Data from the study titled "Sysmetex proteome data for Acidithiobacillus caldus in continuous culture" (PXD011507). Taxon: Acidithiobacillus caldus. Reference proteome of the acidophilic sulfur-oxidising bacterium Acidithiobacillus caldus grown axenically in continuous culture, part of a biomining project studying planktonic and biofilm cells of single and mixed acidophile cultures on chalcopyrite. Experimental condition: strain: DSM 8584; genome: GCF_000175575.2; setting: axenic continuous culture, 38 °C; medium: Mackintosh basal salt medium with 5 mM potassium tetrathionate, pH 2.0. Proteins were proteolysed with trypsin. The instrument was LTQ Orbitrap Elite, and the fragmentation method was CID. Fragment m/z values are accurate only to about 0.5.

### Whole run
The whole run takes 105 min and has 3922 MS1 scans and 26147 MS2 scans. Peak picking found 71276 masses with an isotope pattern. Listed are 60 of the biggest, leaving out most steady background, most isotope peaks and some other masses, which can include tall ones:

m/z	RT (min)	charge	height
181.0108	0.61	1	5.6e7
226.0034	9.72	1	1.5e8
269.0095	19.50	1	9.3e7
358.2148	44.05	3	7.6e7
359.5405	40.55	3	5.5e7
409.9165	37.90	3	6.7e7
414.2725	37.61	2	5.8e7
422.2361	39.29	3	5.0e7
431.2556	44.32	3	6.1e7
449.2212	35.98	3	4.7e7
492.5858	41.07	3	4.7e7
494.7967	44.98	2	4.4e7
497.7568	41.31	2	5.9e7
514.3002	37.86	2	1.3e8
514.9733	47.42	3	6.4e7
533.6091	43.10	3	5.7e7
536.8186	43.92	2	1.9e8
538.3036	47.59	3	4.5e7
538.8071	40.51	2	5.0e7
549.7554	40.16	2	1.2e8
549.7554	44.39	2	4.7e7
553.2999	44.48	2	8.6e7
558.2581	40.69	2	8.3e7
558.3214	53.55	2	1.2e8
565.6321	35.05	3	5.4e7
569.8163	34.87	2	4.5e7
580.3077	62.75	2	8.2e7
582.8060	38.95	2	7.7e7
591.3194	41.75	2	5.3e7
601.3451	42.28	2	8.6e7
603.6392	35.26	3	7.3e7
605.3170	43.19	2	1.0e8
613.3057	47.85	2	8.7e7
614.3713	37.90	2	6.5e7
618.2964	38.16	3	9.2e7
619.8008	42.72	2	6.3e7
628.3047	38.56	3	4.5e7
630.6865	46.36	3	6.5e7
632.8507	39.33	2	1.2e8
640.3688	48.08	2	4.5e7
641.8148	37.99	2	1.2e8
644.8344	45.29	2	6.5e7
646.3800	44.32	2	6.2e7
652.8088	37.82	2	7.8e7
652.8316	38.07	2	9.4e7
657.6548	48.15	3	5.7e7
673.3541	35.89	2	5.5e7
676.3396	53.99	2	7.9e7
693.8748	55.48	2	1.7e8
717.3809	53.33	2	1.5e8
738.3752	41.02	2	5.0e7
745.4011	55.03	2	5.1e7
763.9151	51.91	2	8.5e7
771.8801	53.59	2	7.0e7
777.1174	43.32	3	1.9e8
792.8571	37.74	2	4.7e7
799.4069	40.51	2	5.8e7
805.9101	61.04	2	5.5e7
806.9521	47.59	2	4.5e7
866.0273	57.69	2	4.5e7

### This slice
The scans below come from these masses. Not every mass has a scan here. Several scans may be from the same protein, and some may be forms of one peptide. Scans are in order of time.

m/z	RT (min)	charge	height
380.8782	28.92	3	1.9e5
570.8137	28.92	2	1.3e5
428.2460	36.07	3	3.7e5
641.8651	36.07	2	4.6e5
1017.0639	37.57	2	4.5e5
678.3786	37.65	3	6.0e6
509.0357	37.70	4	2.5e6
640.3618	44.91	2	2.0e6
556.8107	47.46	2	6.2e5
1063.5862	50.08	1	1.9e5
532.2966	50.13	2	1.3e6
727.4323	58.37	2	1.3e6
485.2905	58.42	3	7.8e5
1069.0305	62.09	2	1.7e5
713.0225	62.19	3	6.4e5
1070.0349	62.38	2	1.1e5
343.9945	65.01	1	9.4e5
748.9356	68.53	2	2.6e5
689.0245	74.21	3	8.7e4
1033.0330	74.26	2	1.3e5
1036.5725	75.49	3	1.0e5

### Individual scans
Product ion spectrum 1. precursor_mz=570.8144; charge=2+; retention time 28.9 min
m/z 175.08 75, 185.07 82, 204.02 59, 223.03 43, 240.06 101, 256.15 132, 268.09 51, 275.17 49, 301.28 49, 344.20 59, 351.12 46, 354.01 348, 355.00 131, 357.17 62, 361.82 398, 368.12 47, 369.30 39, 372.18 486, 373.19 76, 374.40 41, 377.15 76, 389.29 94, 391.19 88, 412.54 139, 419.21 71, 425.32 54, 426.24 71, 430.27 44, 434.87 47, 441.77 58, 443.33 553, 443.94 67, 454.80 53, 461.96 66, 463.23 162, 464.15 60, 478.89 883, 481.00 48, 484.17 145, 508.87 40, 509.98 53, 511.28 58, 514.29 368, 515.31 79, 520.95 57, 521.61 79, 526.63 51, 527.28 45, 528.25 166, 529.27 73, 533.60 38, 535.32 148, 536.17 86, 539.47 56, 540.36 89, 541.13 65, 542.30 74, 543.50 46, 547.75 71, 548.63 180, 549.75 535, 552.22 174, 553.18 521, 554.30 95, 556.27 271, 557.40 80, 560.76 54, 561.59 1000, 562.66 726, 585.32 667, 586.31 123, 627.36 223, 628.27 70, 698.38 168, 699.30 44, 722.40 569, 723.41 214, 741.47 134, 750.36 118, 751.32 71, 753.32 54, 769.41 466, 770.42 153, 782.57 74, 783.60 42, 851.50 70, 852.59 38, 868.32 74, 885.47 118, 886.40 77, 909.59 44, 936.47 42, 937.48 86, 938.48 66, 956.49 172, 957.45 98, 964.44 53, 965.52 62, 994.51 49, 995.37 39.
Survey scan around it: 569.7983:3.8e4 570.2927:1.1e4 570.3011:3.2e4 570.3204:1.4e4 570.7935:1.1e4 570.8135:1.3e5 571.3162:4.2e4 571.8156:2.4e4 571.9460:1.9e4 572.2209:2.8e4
Matches:
1. ALAYHAAAPAGK (prob. 0.99)
From: Malate dehydrogenase (BAE27_12750, A0A1E7YKA2)
Peak labels: parent-18^2+ (561.59), y10^2+ (478.89), y7 (585.32), y8 (722.40), y5 (443.33), y4 (372.18), b8 (769.41), y8^2+ (361.82), y6 (514.29), b5 (556.27), b6 (627.36), y8 isotope (723.41), y10 (956.49), b7 (698.38), a5 (528.25), b8 isotope (770.42), y11^2+ (535.32), b3 (256.15), y7 isotope (586.31), y9 (885.47), y10 isotope (957.45), a4 (391.19), b10 (937.48), b2 (185.07), b5 isotope (557.40), y6 isotope (515.31), y9 isotope (886.40), y4 isotope (373.19), b4 (419.21), y5-17 (426.24), b6 isotope (628.27), b11 (994.51), y3 (275.17), b7 isotope (699.30), b11 isotope (995.37)

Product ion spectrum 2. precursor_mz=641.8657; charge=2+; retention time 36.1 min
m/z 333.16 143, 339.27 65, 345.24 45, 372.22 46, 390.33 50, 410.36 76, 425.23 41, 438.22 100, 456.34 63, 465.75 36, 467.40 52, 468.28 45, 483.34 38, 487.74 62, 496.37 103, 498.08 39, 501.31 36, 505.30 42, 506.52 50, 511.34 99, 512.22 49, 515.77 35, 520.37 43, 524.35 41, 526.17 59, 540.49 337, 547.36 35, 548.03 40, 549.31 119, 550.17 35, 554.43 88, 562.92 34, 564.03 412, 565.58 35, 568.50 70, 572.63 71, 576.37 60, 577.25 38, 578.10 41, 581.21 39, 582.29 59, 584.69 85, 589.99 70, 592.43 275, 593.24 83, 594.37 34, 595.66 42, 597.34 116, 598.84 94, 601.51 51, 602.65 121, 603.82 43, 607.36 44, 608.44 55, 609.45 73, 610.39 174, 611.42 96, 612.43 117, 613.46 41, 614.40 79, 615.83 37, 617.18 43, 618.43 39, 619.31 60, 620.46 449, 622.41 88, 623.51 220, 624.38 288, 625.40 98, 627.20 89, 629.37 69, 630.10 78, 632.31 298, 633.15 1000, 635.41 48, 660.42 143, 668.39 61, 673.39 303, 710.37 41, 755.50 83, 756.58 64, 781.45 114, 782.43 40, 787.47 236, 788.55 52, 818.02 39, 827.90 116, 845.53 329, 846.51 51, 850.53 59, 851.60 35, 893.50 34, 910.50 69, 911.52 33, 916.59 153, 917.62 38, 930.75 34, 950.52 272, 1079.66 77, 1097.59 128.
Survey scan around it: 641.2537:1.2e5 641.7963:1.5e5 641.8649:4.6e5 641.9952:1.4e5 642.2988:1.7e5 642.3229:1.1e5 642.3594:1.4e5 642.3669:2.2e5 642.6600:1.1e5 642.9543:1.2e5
Matches:
1. VGPLAGKPVMEGK (prob. 0.99)
From: Malate dehydrogenase (BAE27_12750, A0A1E7YKA2)
Peak labels: parent-18^2+ (633.15), y11^2+ (564.03), b11^2+ (540.49), y8 (845.53), y12^2+ (592.43), b10 (950.52), b7 (623.51), y9 (916.59), y3 (333.16), y6 (660.42), b5 (438.22), b11 (1079.66), a4 (339.27), y8 isotope (846.51), y9 isotope (917.62)

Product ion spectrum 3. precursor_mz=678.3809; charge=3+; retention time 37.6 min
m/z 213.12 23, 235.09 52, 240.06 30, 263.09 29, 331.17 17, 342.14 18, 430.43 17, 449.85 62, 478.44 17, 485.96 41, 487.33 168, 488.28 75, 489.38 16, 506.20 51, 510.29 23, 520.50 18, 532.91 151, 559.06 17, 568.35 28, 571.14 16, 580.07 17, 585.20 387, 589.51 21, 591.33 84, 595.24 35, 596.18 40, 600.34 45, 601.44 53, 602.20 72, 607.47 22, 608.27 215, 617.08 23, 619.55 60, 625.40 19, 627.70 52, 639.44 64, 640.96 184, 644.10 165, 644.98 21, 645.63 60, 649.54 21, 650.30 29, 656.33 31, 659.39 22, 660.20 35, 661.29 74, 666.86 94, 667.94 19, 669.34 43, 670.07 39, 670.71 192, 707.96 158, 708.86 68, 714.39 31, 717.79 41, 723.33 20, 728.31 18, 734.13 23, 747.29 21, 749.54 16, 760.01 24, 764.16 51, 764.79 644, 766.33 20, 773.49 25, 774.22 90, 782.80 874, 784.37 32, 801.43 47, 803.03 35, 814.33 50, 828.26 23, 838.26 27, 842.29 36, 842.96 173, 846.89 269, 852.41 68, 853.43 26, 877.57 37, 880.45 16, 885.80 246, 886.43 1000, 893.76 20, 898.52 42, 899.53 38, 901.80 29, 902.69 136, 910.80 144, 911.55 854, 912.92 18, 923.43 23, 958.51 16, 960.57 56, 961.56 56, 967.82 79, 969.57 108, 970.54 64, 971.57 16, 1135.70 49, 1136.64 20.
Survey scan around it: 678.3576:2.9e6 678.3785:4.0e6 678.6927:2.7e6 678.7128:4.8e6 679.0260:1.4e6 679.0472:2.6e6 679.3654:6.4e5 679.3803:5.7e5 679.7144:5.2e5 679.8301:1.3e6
Matches:
1. IVEKPRPEDAPSNLGVVGR (prob. 0.99)
From: UTP--glucose-1-phosphate uridylyltransferase (BAE27_07965, A0A1E7YMH2)
Peak labels: y15^2+ (782.80), b14-18^2+ (764.79), y16^2+ (846.89), y18^3+ (640.96), b16-18^2+ (842.96), y5 (487.33), b9^2+ (532.91), y17^2+ (910.80), y10 (969.57), b14^2+ (774.22), y5 isotope (488.28), y10 isotope (970.54), y9^2+ (449.85), y18^2+ (960.57), b10 (1135.70), y8 (801.43), y6 (600.34), y9 (898.52), y7 (714.39), b2 (213.12), b6 (723.33), b10 isotope (1136.64)

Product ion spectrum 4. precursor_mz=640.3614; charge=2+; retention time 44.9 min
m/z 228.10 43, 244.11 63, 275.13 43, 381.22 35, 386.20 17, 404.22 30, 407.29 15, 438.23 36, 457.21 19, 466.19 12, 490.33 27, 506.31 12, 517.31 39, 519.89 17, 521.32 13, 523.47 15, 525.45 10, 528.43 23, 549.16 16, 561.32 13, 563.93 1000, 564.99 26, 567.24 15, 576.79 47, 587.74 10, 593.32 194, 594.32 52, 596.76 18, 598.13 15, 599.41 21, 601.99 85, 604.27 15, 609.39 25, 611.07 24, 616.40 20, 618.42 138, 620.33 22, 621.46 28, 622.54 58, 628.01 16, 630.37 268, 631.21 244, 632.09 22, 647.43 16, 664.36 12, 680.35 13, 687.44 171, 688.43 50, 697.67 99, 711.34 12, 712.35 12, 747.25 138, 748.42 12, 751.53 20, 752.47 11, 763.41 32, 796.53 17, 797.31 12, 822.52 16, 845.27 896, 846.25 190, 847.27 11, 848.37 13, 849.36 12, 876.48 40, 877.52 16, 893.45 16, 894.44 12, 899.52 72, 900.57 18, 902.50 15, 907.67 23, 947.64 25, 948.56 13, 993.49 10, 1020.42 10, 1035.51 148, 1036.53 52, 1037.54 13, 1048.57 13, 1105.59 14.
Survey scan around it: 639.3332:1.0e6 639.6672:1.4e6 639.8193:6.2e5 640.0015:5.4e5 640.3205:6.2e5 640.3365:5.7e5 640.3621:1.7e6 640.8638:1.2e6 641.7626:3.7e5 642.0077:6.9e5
Matches:
1. (pyro)-QLRPDAVIATGR (prob. 0.99)
From: Malate dehydrogenase (BAE27_12750, A0A1E7YKA2)
Peak labels: b5 (593.32), y7 (687.44), y9 (899.52), b5 isotope (594.32), y7 isotope (688.43), b8 (876.48), y5 (517.31), b3 (381.22), b7 (763.41), y4 (404.22), b9 (947.64), y10^2+ (528.43), y6-17 (599.41), y9 isotope (900.57), b8 isotope (877.52), b9 isotope (948.56)

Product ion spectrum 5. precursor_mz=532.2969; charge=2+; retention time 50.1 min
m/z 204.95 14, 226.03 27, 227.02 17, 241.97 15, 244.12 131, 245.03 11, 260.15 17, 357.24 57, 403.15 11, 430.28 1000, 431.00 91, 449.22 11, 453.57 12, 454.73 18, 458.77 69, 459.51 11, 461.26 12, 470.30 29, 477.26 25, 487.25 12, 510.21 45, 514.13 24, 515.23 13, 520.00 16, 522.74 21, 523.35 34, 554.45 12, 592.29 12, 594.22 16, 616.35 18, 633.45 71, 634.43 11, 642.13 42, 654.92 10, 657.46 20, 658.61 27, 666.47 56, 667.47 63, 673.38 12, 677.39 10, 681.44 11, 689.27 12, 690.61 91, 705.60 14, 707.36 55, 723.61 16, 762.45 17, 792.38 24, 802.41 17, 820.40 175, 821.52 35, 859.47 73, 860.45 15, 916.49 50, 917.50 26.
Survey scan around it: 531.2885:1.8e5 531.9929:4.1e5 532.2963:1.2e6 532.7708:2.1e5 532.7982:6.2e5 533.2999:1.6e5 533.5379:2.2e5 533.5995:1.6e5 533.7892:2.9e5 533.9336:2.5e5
Matches:
1. FGPEYIIPK (prob. 0.99)
From: Malate dehydrogenase (BAE27_12750, A0A1E7YKA2)
Peak labels: y7^2+ (430.28), b7 (820.40), y2 (244.12), b4 (431.00), y7 (859.47), y5 (633.45), y8^2+ (458.77), y3 (357.24), b6 (707.36), y8 (916.49), b7 isotope (821.52), parent-18^2+ (523.35), y4 (470.30), b8 (917.50), a7 (792.38), y7 isotope (860.45), y5 isotope (634.43)

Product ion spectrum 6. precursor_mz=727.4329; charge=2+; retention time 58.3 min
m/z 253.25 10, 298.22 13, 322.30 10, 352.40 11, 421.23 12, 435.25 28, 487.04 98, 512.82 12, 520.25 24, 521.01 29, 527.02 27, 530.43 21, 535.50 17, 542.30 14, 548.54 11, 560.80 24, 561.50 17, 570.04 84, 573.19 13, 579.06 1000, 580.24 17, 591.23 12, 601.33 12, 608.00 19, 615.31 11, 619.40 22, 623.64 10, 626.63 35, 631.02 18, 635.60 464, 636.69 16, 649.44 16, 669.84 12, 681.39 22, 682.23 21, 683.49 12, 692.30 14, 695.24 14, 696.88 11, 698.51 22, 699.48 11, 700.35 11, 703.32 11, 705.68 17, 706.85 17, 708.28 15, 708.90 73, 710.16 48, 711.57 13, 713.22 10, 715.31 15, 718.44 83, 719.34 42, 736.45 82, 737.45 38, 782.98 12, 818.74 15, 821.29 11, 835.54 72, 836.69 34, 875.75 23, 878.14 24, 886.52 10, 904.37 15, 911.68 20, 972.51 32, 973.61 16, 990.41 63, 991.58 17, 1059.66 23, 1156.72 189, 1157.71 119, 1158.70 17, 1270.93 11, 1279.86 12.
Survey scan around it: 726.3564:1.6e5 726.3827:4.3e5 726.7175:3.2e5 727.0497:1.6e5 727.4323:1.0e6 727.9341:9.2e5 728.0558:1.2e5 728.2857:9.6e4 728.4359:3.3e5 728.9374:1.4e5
Matches:
1. AILPSHVSTIFLR (prob. 0.99)
From: UTP--glucose-1-phosphate uridylyltransferase (BAE27_07965, A0A1E7YMH2)
Peak labels: y10^2+ (579.06), y11^2+ (635.60), y10 (1156.72), y10 isotope (1157.71), y8^2+ (487.04), y10-18^2+ (570.04), y6 (736.45), y7 (835.54), y6 isotope (737.45), y7 isotope (836.69), y8 (972.51), y3 (435.25), y9 (1059.66), b6 (619.40), y8 isotope (973.61)

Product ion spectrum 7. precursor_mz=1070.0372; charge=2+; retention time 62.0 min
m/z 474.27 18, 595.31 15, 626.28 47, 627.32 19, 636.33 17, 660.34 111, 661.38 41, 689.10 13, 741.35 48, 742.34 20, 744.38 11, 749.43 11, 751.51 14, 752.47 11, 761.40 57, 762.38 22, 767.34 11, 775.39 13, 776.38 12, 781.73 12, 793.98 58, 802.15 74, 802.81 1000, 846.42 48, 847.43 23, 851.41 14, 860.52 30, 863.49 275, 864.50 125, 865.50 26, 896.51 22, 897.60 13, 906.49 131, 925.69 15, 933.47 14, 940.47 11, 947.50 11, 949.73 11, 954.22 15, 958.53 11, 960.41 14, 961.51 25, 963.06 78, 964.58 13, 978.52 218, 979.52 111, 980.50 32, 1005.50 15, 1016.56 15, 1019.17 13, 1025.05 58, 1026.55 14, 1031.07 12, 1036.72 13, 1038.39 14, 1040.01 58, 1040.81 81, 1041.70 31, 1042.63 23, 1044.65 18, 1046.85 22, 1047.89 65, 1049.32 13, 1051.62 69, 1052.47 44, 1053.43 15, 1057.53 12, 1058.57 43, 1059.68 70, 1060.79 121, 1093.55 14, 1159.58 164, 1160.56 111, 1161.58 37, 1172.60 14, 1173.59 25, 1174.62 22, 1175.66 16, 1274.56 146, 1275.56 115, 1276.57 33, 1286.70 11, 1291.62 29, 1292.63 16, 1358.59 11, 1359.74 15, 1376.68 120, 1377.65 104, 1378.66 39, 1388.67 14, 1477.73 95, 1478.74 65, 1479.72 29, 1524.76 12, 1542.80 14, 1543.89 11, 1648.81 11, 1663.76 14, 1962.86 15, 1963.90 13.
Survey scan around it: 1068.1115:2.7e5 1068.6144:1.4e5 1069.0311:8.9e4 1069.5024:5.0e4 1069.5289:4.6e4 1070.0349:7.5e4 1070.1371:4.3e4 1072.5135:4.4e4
Matches:
1. YGVVDARPWDDNIFQVSR at M+2 (prob. 0.99)
From: UTP--glucose-1-phosphate uridylyltransferase (BAE27_07965, A0A1E7YMH2)
Peak labels: y13^2+ (802.81), y7 (863.49), y8 (978.52), b10 (1159.58), b11 (1274.56), y7 isotope (864.50), parent-17^2+ (1060.79), y11 (1376.68), b11 isotope (1275.56), b10 isotope (1160.56), y8 isotope (979.52), y11 isotope (1377.65), b7 (761.40), y7-17 (846.42), y8-17 (961.51), y7-17 isotope (847.43), b7 isotope (762.38)

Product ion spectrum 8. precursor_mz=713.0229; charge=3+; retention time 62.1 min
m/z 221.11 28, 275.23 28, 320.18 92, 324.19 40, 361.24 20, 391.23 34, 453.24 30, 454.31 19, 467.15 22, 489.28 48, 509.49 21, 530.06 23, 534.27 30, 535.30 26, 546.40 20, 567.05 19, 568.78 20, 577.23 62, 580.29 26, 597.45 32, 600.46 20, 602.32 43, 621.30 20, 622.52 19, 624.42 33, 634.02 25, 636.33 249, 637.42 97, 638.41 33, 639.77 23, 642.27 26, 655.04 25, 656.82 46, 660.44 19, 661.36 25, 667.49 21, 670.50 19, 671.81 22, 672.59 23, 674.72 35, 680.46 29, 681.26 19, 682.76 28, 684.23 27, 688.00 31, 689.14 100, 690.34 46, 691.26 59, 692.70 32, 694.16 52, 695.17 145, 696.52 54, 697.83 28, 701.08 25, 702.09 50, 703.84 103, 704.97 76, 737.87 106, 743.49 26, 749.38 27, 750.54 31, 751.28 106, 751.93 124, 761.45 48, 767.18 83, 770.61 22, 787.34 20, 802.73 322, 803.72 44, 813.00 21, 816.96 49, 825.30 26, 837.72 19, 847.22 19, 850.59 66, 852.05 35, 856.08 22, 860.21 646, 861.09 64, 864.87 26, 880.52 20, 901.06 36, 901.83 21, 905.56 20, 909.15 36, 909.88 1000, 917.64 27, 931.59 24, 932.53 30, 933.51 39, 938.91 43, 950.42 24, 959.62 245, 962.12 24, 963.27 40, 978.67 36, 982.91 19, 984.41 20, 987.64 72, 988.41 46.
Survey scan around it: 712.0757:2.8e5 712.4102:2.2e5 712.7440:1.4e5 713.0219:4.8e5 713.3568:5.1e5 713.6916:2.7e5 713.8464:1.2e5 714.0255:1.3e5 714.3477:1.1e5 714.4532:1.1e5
Matches:
1. YGVVDARPWDDNIFQVSR (prob. 0.99)
From: UTP--glucose-1-phosphate uridylyltransferase (BAE27_07965, A0A1E7YMH2)
Peak labels: y15^2+ (909.88), y14^2+ (860.21), y13^2+ (802.73), y5 (636.33), b12^2+ (695.17), b13^2+ (751.28), y11^2+ (689.14), y5 isotope (637.42), b3 (320.18), y12^2+ (767.18), b7 (761.45), y4 (489.28), b5 (534.27), b2 (221.11), y6 (749.38), y3 (361.24)

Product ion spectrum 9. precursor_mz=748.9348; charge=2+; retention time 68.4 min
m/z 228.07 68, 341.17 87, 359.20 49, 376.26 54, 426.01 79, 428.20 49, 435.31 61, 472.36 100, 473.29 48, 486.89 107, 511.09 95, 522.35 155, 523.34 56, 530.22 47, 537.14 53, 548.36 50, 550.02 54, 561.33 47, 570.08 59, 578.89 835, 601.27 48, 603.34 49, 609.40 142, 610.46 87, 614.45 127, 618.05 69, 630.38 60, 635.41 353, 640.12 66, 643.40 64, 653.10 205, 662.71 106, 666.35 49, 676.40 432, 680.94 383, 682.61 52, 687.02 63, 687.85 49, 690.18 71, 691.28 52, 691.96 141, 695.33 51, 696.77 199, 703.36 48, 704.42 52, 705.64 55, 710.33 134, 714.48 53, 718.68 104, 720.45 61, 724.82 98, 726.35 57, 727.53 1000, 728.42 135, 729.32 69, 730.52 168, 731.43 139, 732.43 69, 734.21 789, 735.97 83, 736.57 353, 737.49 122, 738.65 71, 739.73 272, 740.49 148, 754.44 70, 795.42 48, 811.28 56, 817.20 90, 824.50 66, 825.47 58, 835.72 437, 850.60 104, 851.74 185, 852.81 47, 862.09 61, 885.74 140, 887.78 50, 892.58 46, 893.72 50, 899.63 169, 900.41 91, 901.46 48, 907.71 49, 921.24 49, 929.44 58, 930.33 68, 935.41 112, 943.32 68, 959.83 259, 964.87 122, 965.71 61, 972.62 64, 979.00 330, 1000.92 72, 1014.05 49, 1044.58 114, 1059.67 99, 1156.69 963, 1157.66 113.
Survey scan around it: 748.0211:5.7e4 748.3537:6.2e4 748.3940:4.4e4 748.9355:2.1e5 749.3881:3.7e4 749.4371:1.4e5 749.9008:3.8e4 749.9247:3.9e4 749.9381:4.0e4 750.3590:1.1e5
Compared with scan 6, this peptide measures about 43.00 Da heavier. Shared peaks include that scan's y6, y7, y8, y8^2+, y9, y10, y10^2+ and y11^2+.
Matches:
1. (carb)-AILPSHVSTIFLR (prob. 0.85)
2. none of these (prob. 0.15)
From: UTP--glucose-1-phosphate uridylyltransferase (BAE27_07965, A0A1E7YMH2)
Peak labels: y10 (1156.69), y10^2+ (578.89), y7 (835.72), y6 (736.57), y11^2+ (635.41), y12^2+ (691.96), y6 isotope (737.49), b10-18 (1044.58), y10 isotope (1157.66), y8^2+ (486.89), y9 (1059.67), b3 (341.17), y8 (972.62), y3 (435.31), y4 (548.36)

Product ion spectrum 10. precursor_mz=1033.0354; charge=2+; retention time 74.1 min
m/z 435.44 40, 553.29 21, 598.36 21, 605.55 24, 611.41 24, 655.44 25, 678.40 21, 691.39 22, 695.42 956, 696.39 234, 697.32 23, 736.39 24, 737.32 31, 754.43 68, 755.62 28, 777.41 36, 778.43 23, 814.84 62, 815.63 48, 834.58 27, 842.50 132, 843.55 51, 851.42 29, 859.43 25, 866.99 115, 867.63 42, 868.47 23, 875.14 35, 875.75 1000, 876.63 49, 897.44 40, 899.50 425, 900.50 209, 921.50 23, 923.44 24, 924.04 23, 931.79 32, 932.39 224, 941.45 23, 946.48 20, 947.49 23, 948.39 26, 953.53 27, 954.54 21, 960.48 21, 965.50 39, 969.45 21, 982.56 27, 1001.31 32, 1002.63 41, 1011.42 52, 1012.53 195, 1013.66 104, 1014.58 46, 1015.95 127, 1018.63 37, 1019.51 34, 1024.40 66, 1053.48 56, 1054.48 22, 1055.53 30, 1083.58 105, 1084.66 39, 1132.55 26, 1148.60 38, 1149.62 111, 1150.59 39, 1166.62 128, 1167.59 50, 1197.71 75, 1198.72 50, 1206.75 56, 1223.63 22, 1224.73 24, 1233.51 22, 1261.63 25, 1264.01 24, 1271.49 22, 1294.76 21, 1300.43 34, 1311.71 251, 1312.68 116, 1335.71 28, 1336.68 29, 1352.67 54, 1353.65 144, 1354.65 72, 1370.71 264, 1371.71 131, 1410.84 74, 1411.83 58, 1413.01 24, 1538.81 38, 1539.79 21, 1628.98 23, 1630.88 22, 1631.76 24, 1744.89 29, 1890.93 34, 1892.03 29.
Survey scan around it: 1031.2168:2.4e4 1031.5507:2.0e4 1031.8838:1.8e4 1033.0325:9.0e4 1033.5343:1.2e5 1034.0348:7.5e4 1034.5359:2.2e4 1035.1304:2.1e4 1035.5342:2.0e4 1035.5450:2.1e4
Matches:
1. SDLPNQVNNALGFPYLFR (prob. 0.99)
From: Malate dehydrogenase (BAE27_12750, A0A1E7YKA2)
Peak labels: y15^2+ (875.75), y5 (695.42), y7 (899.50), b13 (1370.71), y11 (1311.71), y5 isotope (696.39), y16^2+ (932.39), y7 isotope (900.50), y8 (1012.53), b13-17 (1353.65), y6 (842.50), b13 isotope (1371.71), b11 (1166.62), y11 isotope (1312.68), b11-17 (1149.62), y9 (1083.58), y8 isotope (1013.66), y10 (1197.71), y12 (1410.84), b13-17 isotope (1354.65), b7 (754.43), y12 isotope (1411.83), b10 (1053.48), b13-18 (1352.67), y6 isotope (843.55), y10 isotope (1198.72), b11 isotope (1167.59), y3 (435.44), b9-17 (965.50), y9 isotope (1084.66), b11-17 isotope (1150.59), b11-18 (1148.60), y13 (1538.81), b17 (1890.93), b7-17 (737.32), b8-17 (851.42), b17 isotope (1892.03), b7 isotope (755.62), b9 (982.56), b6 (655.44), b15 isotope (1631.76), b7-18 (736.39), b8 (868.47), b15 (1630.88), b12 (1223.63), b10 isotope (1054.48), y5-17 (678.40), y11-17 (1294.76), y13 isotope (1539.79), y4 (598.36)

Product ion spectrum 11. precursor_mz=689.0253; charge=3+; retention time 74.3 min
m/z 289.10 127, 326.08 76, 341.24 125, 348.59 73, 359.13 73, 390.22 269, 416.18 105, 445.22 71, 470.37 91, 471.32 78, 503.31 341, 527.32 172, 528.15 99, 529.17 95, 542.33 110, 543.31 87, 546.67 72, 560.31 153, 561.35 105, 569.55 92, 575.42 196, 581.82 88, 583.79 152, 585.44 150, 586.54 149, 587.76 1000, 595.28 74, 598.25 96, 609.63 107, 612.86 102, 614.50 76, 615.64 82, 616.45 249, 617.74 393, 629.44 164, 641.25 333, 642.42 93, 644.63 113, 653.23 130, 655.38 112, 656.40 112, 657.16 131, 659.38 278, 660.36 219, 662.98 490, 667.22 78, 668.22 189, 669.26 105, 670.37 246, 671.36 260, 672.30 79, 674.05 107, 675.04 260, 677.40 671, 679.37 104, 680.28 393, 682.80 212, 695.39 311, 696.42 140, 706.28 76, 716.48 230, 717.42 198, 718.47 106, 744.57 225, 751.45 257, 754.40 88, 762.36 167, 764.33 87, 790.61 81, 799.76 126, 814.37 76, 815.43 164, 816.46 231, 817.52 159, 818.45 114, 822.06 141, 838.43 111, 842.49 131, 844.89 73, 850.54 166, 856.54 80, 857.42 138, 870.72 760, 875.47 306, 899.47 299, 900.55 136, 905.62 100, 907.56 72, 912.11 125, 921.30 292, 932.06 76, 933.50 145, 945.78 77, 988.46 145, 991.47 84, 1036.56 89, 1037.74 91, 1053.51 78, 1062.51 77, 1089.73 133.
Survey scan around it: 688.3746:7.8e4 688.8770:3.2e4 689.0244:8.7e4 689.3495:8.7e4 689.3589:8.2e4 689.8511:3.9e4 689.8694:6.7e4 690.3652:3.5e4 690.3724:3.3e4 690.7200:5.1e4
Same neutral mass as scan 10, at another charge and at about the same time. Shared peaks include scan 10's b7, b10, y4, y5, y6, y7, y15^2+ and y16^2+.
Matches:
1. SDLPNQVNNALGFPYLFR (prob. 0.90)
From: Malate dehydrogenase (BAE27_12750, A0A1E7YKA2)
Peak labels: y5-18 (677.40), y5 (695.39), y15^2+ (875.47), y7 (899.47), b5 or b10^2+ (527.32), b11^2+ (583.79), y5 isotope (696.42), y7 isotope (900.55), y6 (842.49), y11^2+ (656.40), b6 (655.38), y9^2+ (542.33), y4 (598.25), b7 (754.40), b10 (1053.51), y12^2+ (706.28), y16^2+ (932.06)

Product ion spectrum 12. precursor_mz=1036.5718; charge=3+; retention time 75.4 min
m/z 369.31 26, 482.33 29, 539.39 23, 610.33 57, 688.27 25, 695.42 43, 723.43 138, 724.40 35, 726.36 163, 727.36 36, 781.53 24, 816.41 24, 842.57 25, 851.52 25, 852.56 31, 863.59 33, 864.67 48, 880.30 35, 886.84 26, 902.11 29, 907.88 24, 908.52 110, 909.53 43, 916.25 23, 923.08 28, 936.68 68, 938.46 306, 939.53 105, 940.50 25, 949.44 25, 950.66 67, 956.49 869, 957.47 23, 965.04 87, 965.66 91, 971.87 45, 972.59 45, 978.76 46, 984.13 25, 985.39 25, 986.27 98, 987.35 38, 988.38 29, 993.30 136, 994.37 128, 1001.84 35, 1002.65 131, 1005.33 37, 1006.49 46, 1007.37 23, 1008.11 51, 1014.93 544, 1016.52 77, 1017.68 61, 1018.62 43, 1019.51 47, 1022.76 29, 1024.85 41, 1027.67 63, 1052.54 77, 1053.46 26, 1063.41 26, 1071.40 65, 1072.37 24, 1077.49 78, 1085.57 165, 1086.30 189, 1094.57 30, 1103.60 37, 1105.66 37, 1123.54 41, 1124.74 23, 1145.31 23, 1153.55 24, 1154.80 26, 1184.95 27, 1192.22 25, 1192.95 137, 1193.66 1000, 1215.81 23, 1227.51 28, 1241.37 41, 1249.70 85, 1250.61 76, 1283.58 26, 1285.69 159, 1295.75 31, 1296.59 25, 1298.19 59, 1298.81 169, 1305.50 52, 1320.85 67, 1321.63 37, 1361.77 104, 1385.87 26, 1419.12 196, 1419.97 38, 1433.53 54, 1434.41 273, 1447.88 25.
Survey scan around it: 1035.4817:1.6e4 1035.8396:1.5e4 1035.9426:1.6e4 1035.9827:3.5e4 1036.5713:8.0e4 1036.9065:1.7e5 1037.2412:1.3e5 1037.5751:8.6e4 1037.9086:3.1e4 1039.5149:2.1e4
Matches:
1. GAIPEAALPTLAPRPVVFALANPDPEIDPR (prob. 0.90)
From: Malate dehydrogenase (BAE27_12750, A0A1E7YKA2)
Peak labels: y27^3+ (956.49), y8 (938.46), b28^2+ (1419.12), y6 (726.36), y24^2+ (1285.69), b8 (723.43), y22^2+ (1192.95), b20^2+ or y18-18^2+ (993.30), y8 isotope (939.53), y23^2+ (1249.70), y9 (1052.54), y25^2+ (1320.85), b7 (610.33), y10 (1123.54), b12 (1105.66), y6 isotope (727.36), b8 isotope (724.40), y9 isotope (1053.46), b6 (539.39)

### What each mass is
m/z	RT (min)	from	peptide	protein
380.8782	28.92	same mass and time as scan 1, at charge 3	ALAYHAAAPAGK	Malate dehydrogenase (A0A1E7YKA2)
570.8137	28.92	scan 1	ALAYHAAAPAGK	Malate dehydrogenase (A0A1E7YKA2)
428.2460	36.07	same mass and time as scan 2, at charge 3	VGPLAGKPVMEGK	Malate dehydrogenase (A0A1E7YKA2)
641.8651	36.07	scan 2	VGPLAGKPVMEGK	Malate dehydrogenase (A0A1E7YKA2)
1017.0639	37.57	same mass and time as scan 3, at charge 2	IVEKPRPEDAPSNLGVVGR	UTP--glucose-1-phosphate uridylyltransferase (A0A1E7YMH2)
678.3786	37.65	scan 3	IVEKPRPEDAPSNLGVVGR	UTP--glucose-1-phosphate uridylyltransferase (A0A1E7YMH2)
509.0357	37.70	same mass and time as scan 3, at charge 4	IVEKPRPEDAPSNLGVVGR	UTP--glucose-1-phosphate uridylyltransferase (A0A1E7YMH2)
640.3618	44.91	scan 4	(pyro)-QLRPDAVIATGR	Malate dehydrogenase (A0A1E7YKA2)
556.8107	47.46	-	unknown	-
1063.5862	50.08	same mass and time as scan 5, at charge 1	FGPEYIIPK	Malate dehydrogenase (A0A1E7YKA2)
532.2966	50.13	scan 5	FGPEYIIPK	Malate dehydrogenase (A0A1E7YKA2)
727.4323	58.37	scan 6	AILPSHVSTIFLR	UTP--glucose-1-phosphate uridylyltransferase (A0A1E7YMH2)
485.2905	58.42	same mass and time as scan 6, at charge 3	AILPSHVSTIFLR	UTP--glucose-1-phosphate uridylyltransferase (A0A1E7YMH2)
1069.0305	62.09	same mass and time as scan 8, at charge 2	YGVVDARPWDDNIFQVSR	UTP--glucose-1-phosphate uridylyltransferase (A0A1E7YMH2)
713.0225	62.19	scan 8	YGVVDARPWDDNIFQVSR	UTP--glucose-1-phosphate uridylyltransferase (A0A1E7YMH2)
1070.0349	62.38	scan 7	YGVVDARPWDDNIFQVSR at M+2	UTP--glucose-1-phosphate uridylyltransferase (A0A1E7YMH2)
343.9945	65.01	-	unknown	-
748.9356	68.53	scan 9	(carb)-AILPSHVSTIFLR	UTP--glucose-1-phosphate uridylyltransferase (A0A1E7YMH2)
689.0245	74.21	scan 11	SDLPNQVNNALGFPYLFR	Malate dehydrogenase (A0A1E7YKA2)
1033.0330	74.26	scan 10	SDLPNQVNNALGFPYLFR	Malate dehydrogenase (A0A1E7YKA2)
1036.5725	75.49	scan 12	GAIPEAALPTLAPRPVVFALANPDPEIDPR	Malate dehydrogenase (A0A1E7YKA2)

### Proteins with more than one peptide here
- Scans 1, 2, 4, 5, 10, 11 and 12: 6 peptides of Malate dehydrogenase (BAE27_12750, A0A1E7YKA2). These scans cover residues 18-29, 91-103, 272-301, 305-334 and 381-389 of its 415 residues.
- Scans 3, 6, 7, 8 and 9: 3 peptides of UTP--glucose-1-phosphate uridylyltransferase (BAE27_07965, A0A1E7YMH2). These scans cover residues 92-104 and 171-207 of its 298 residues.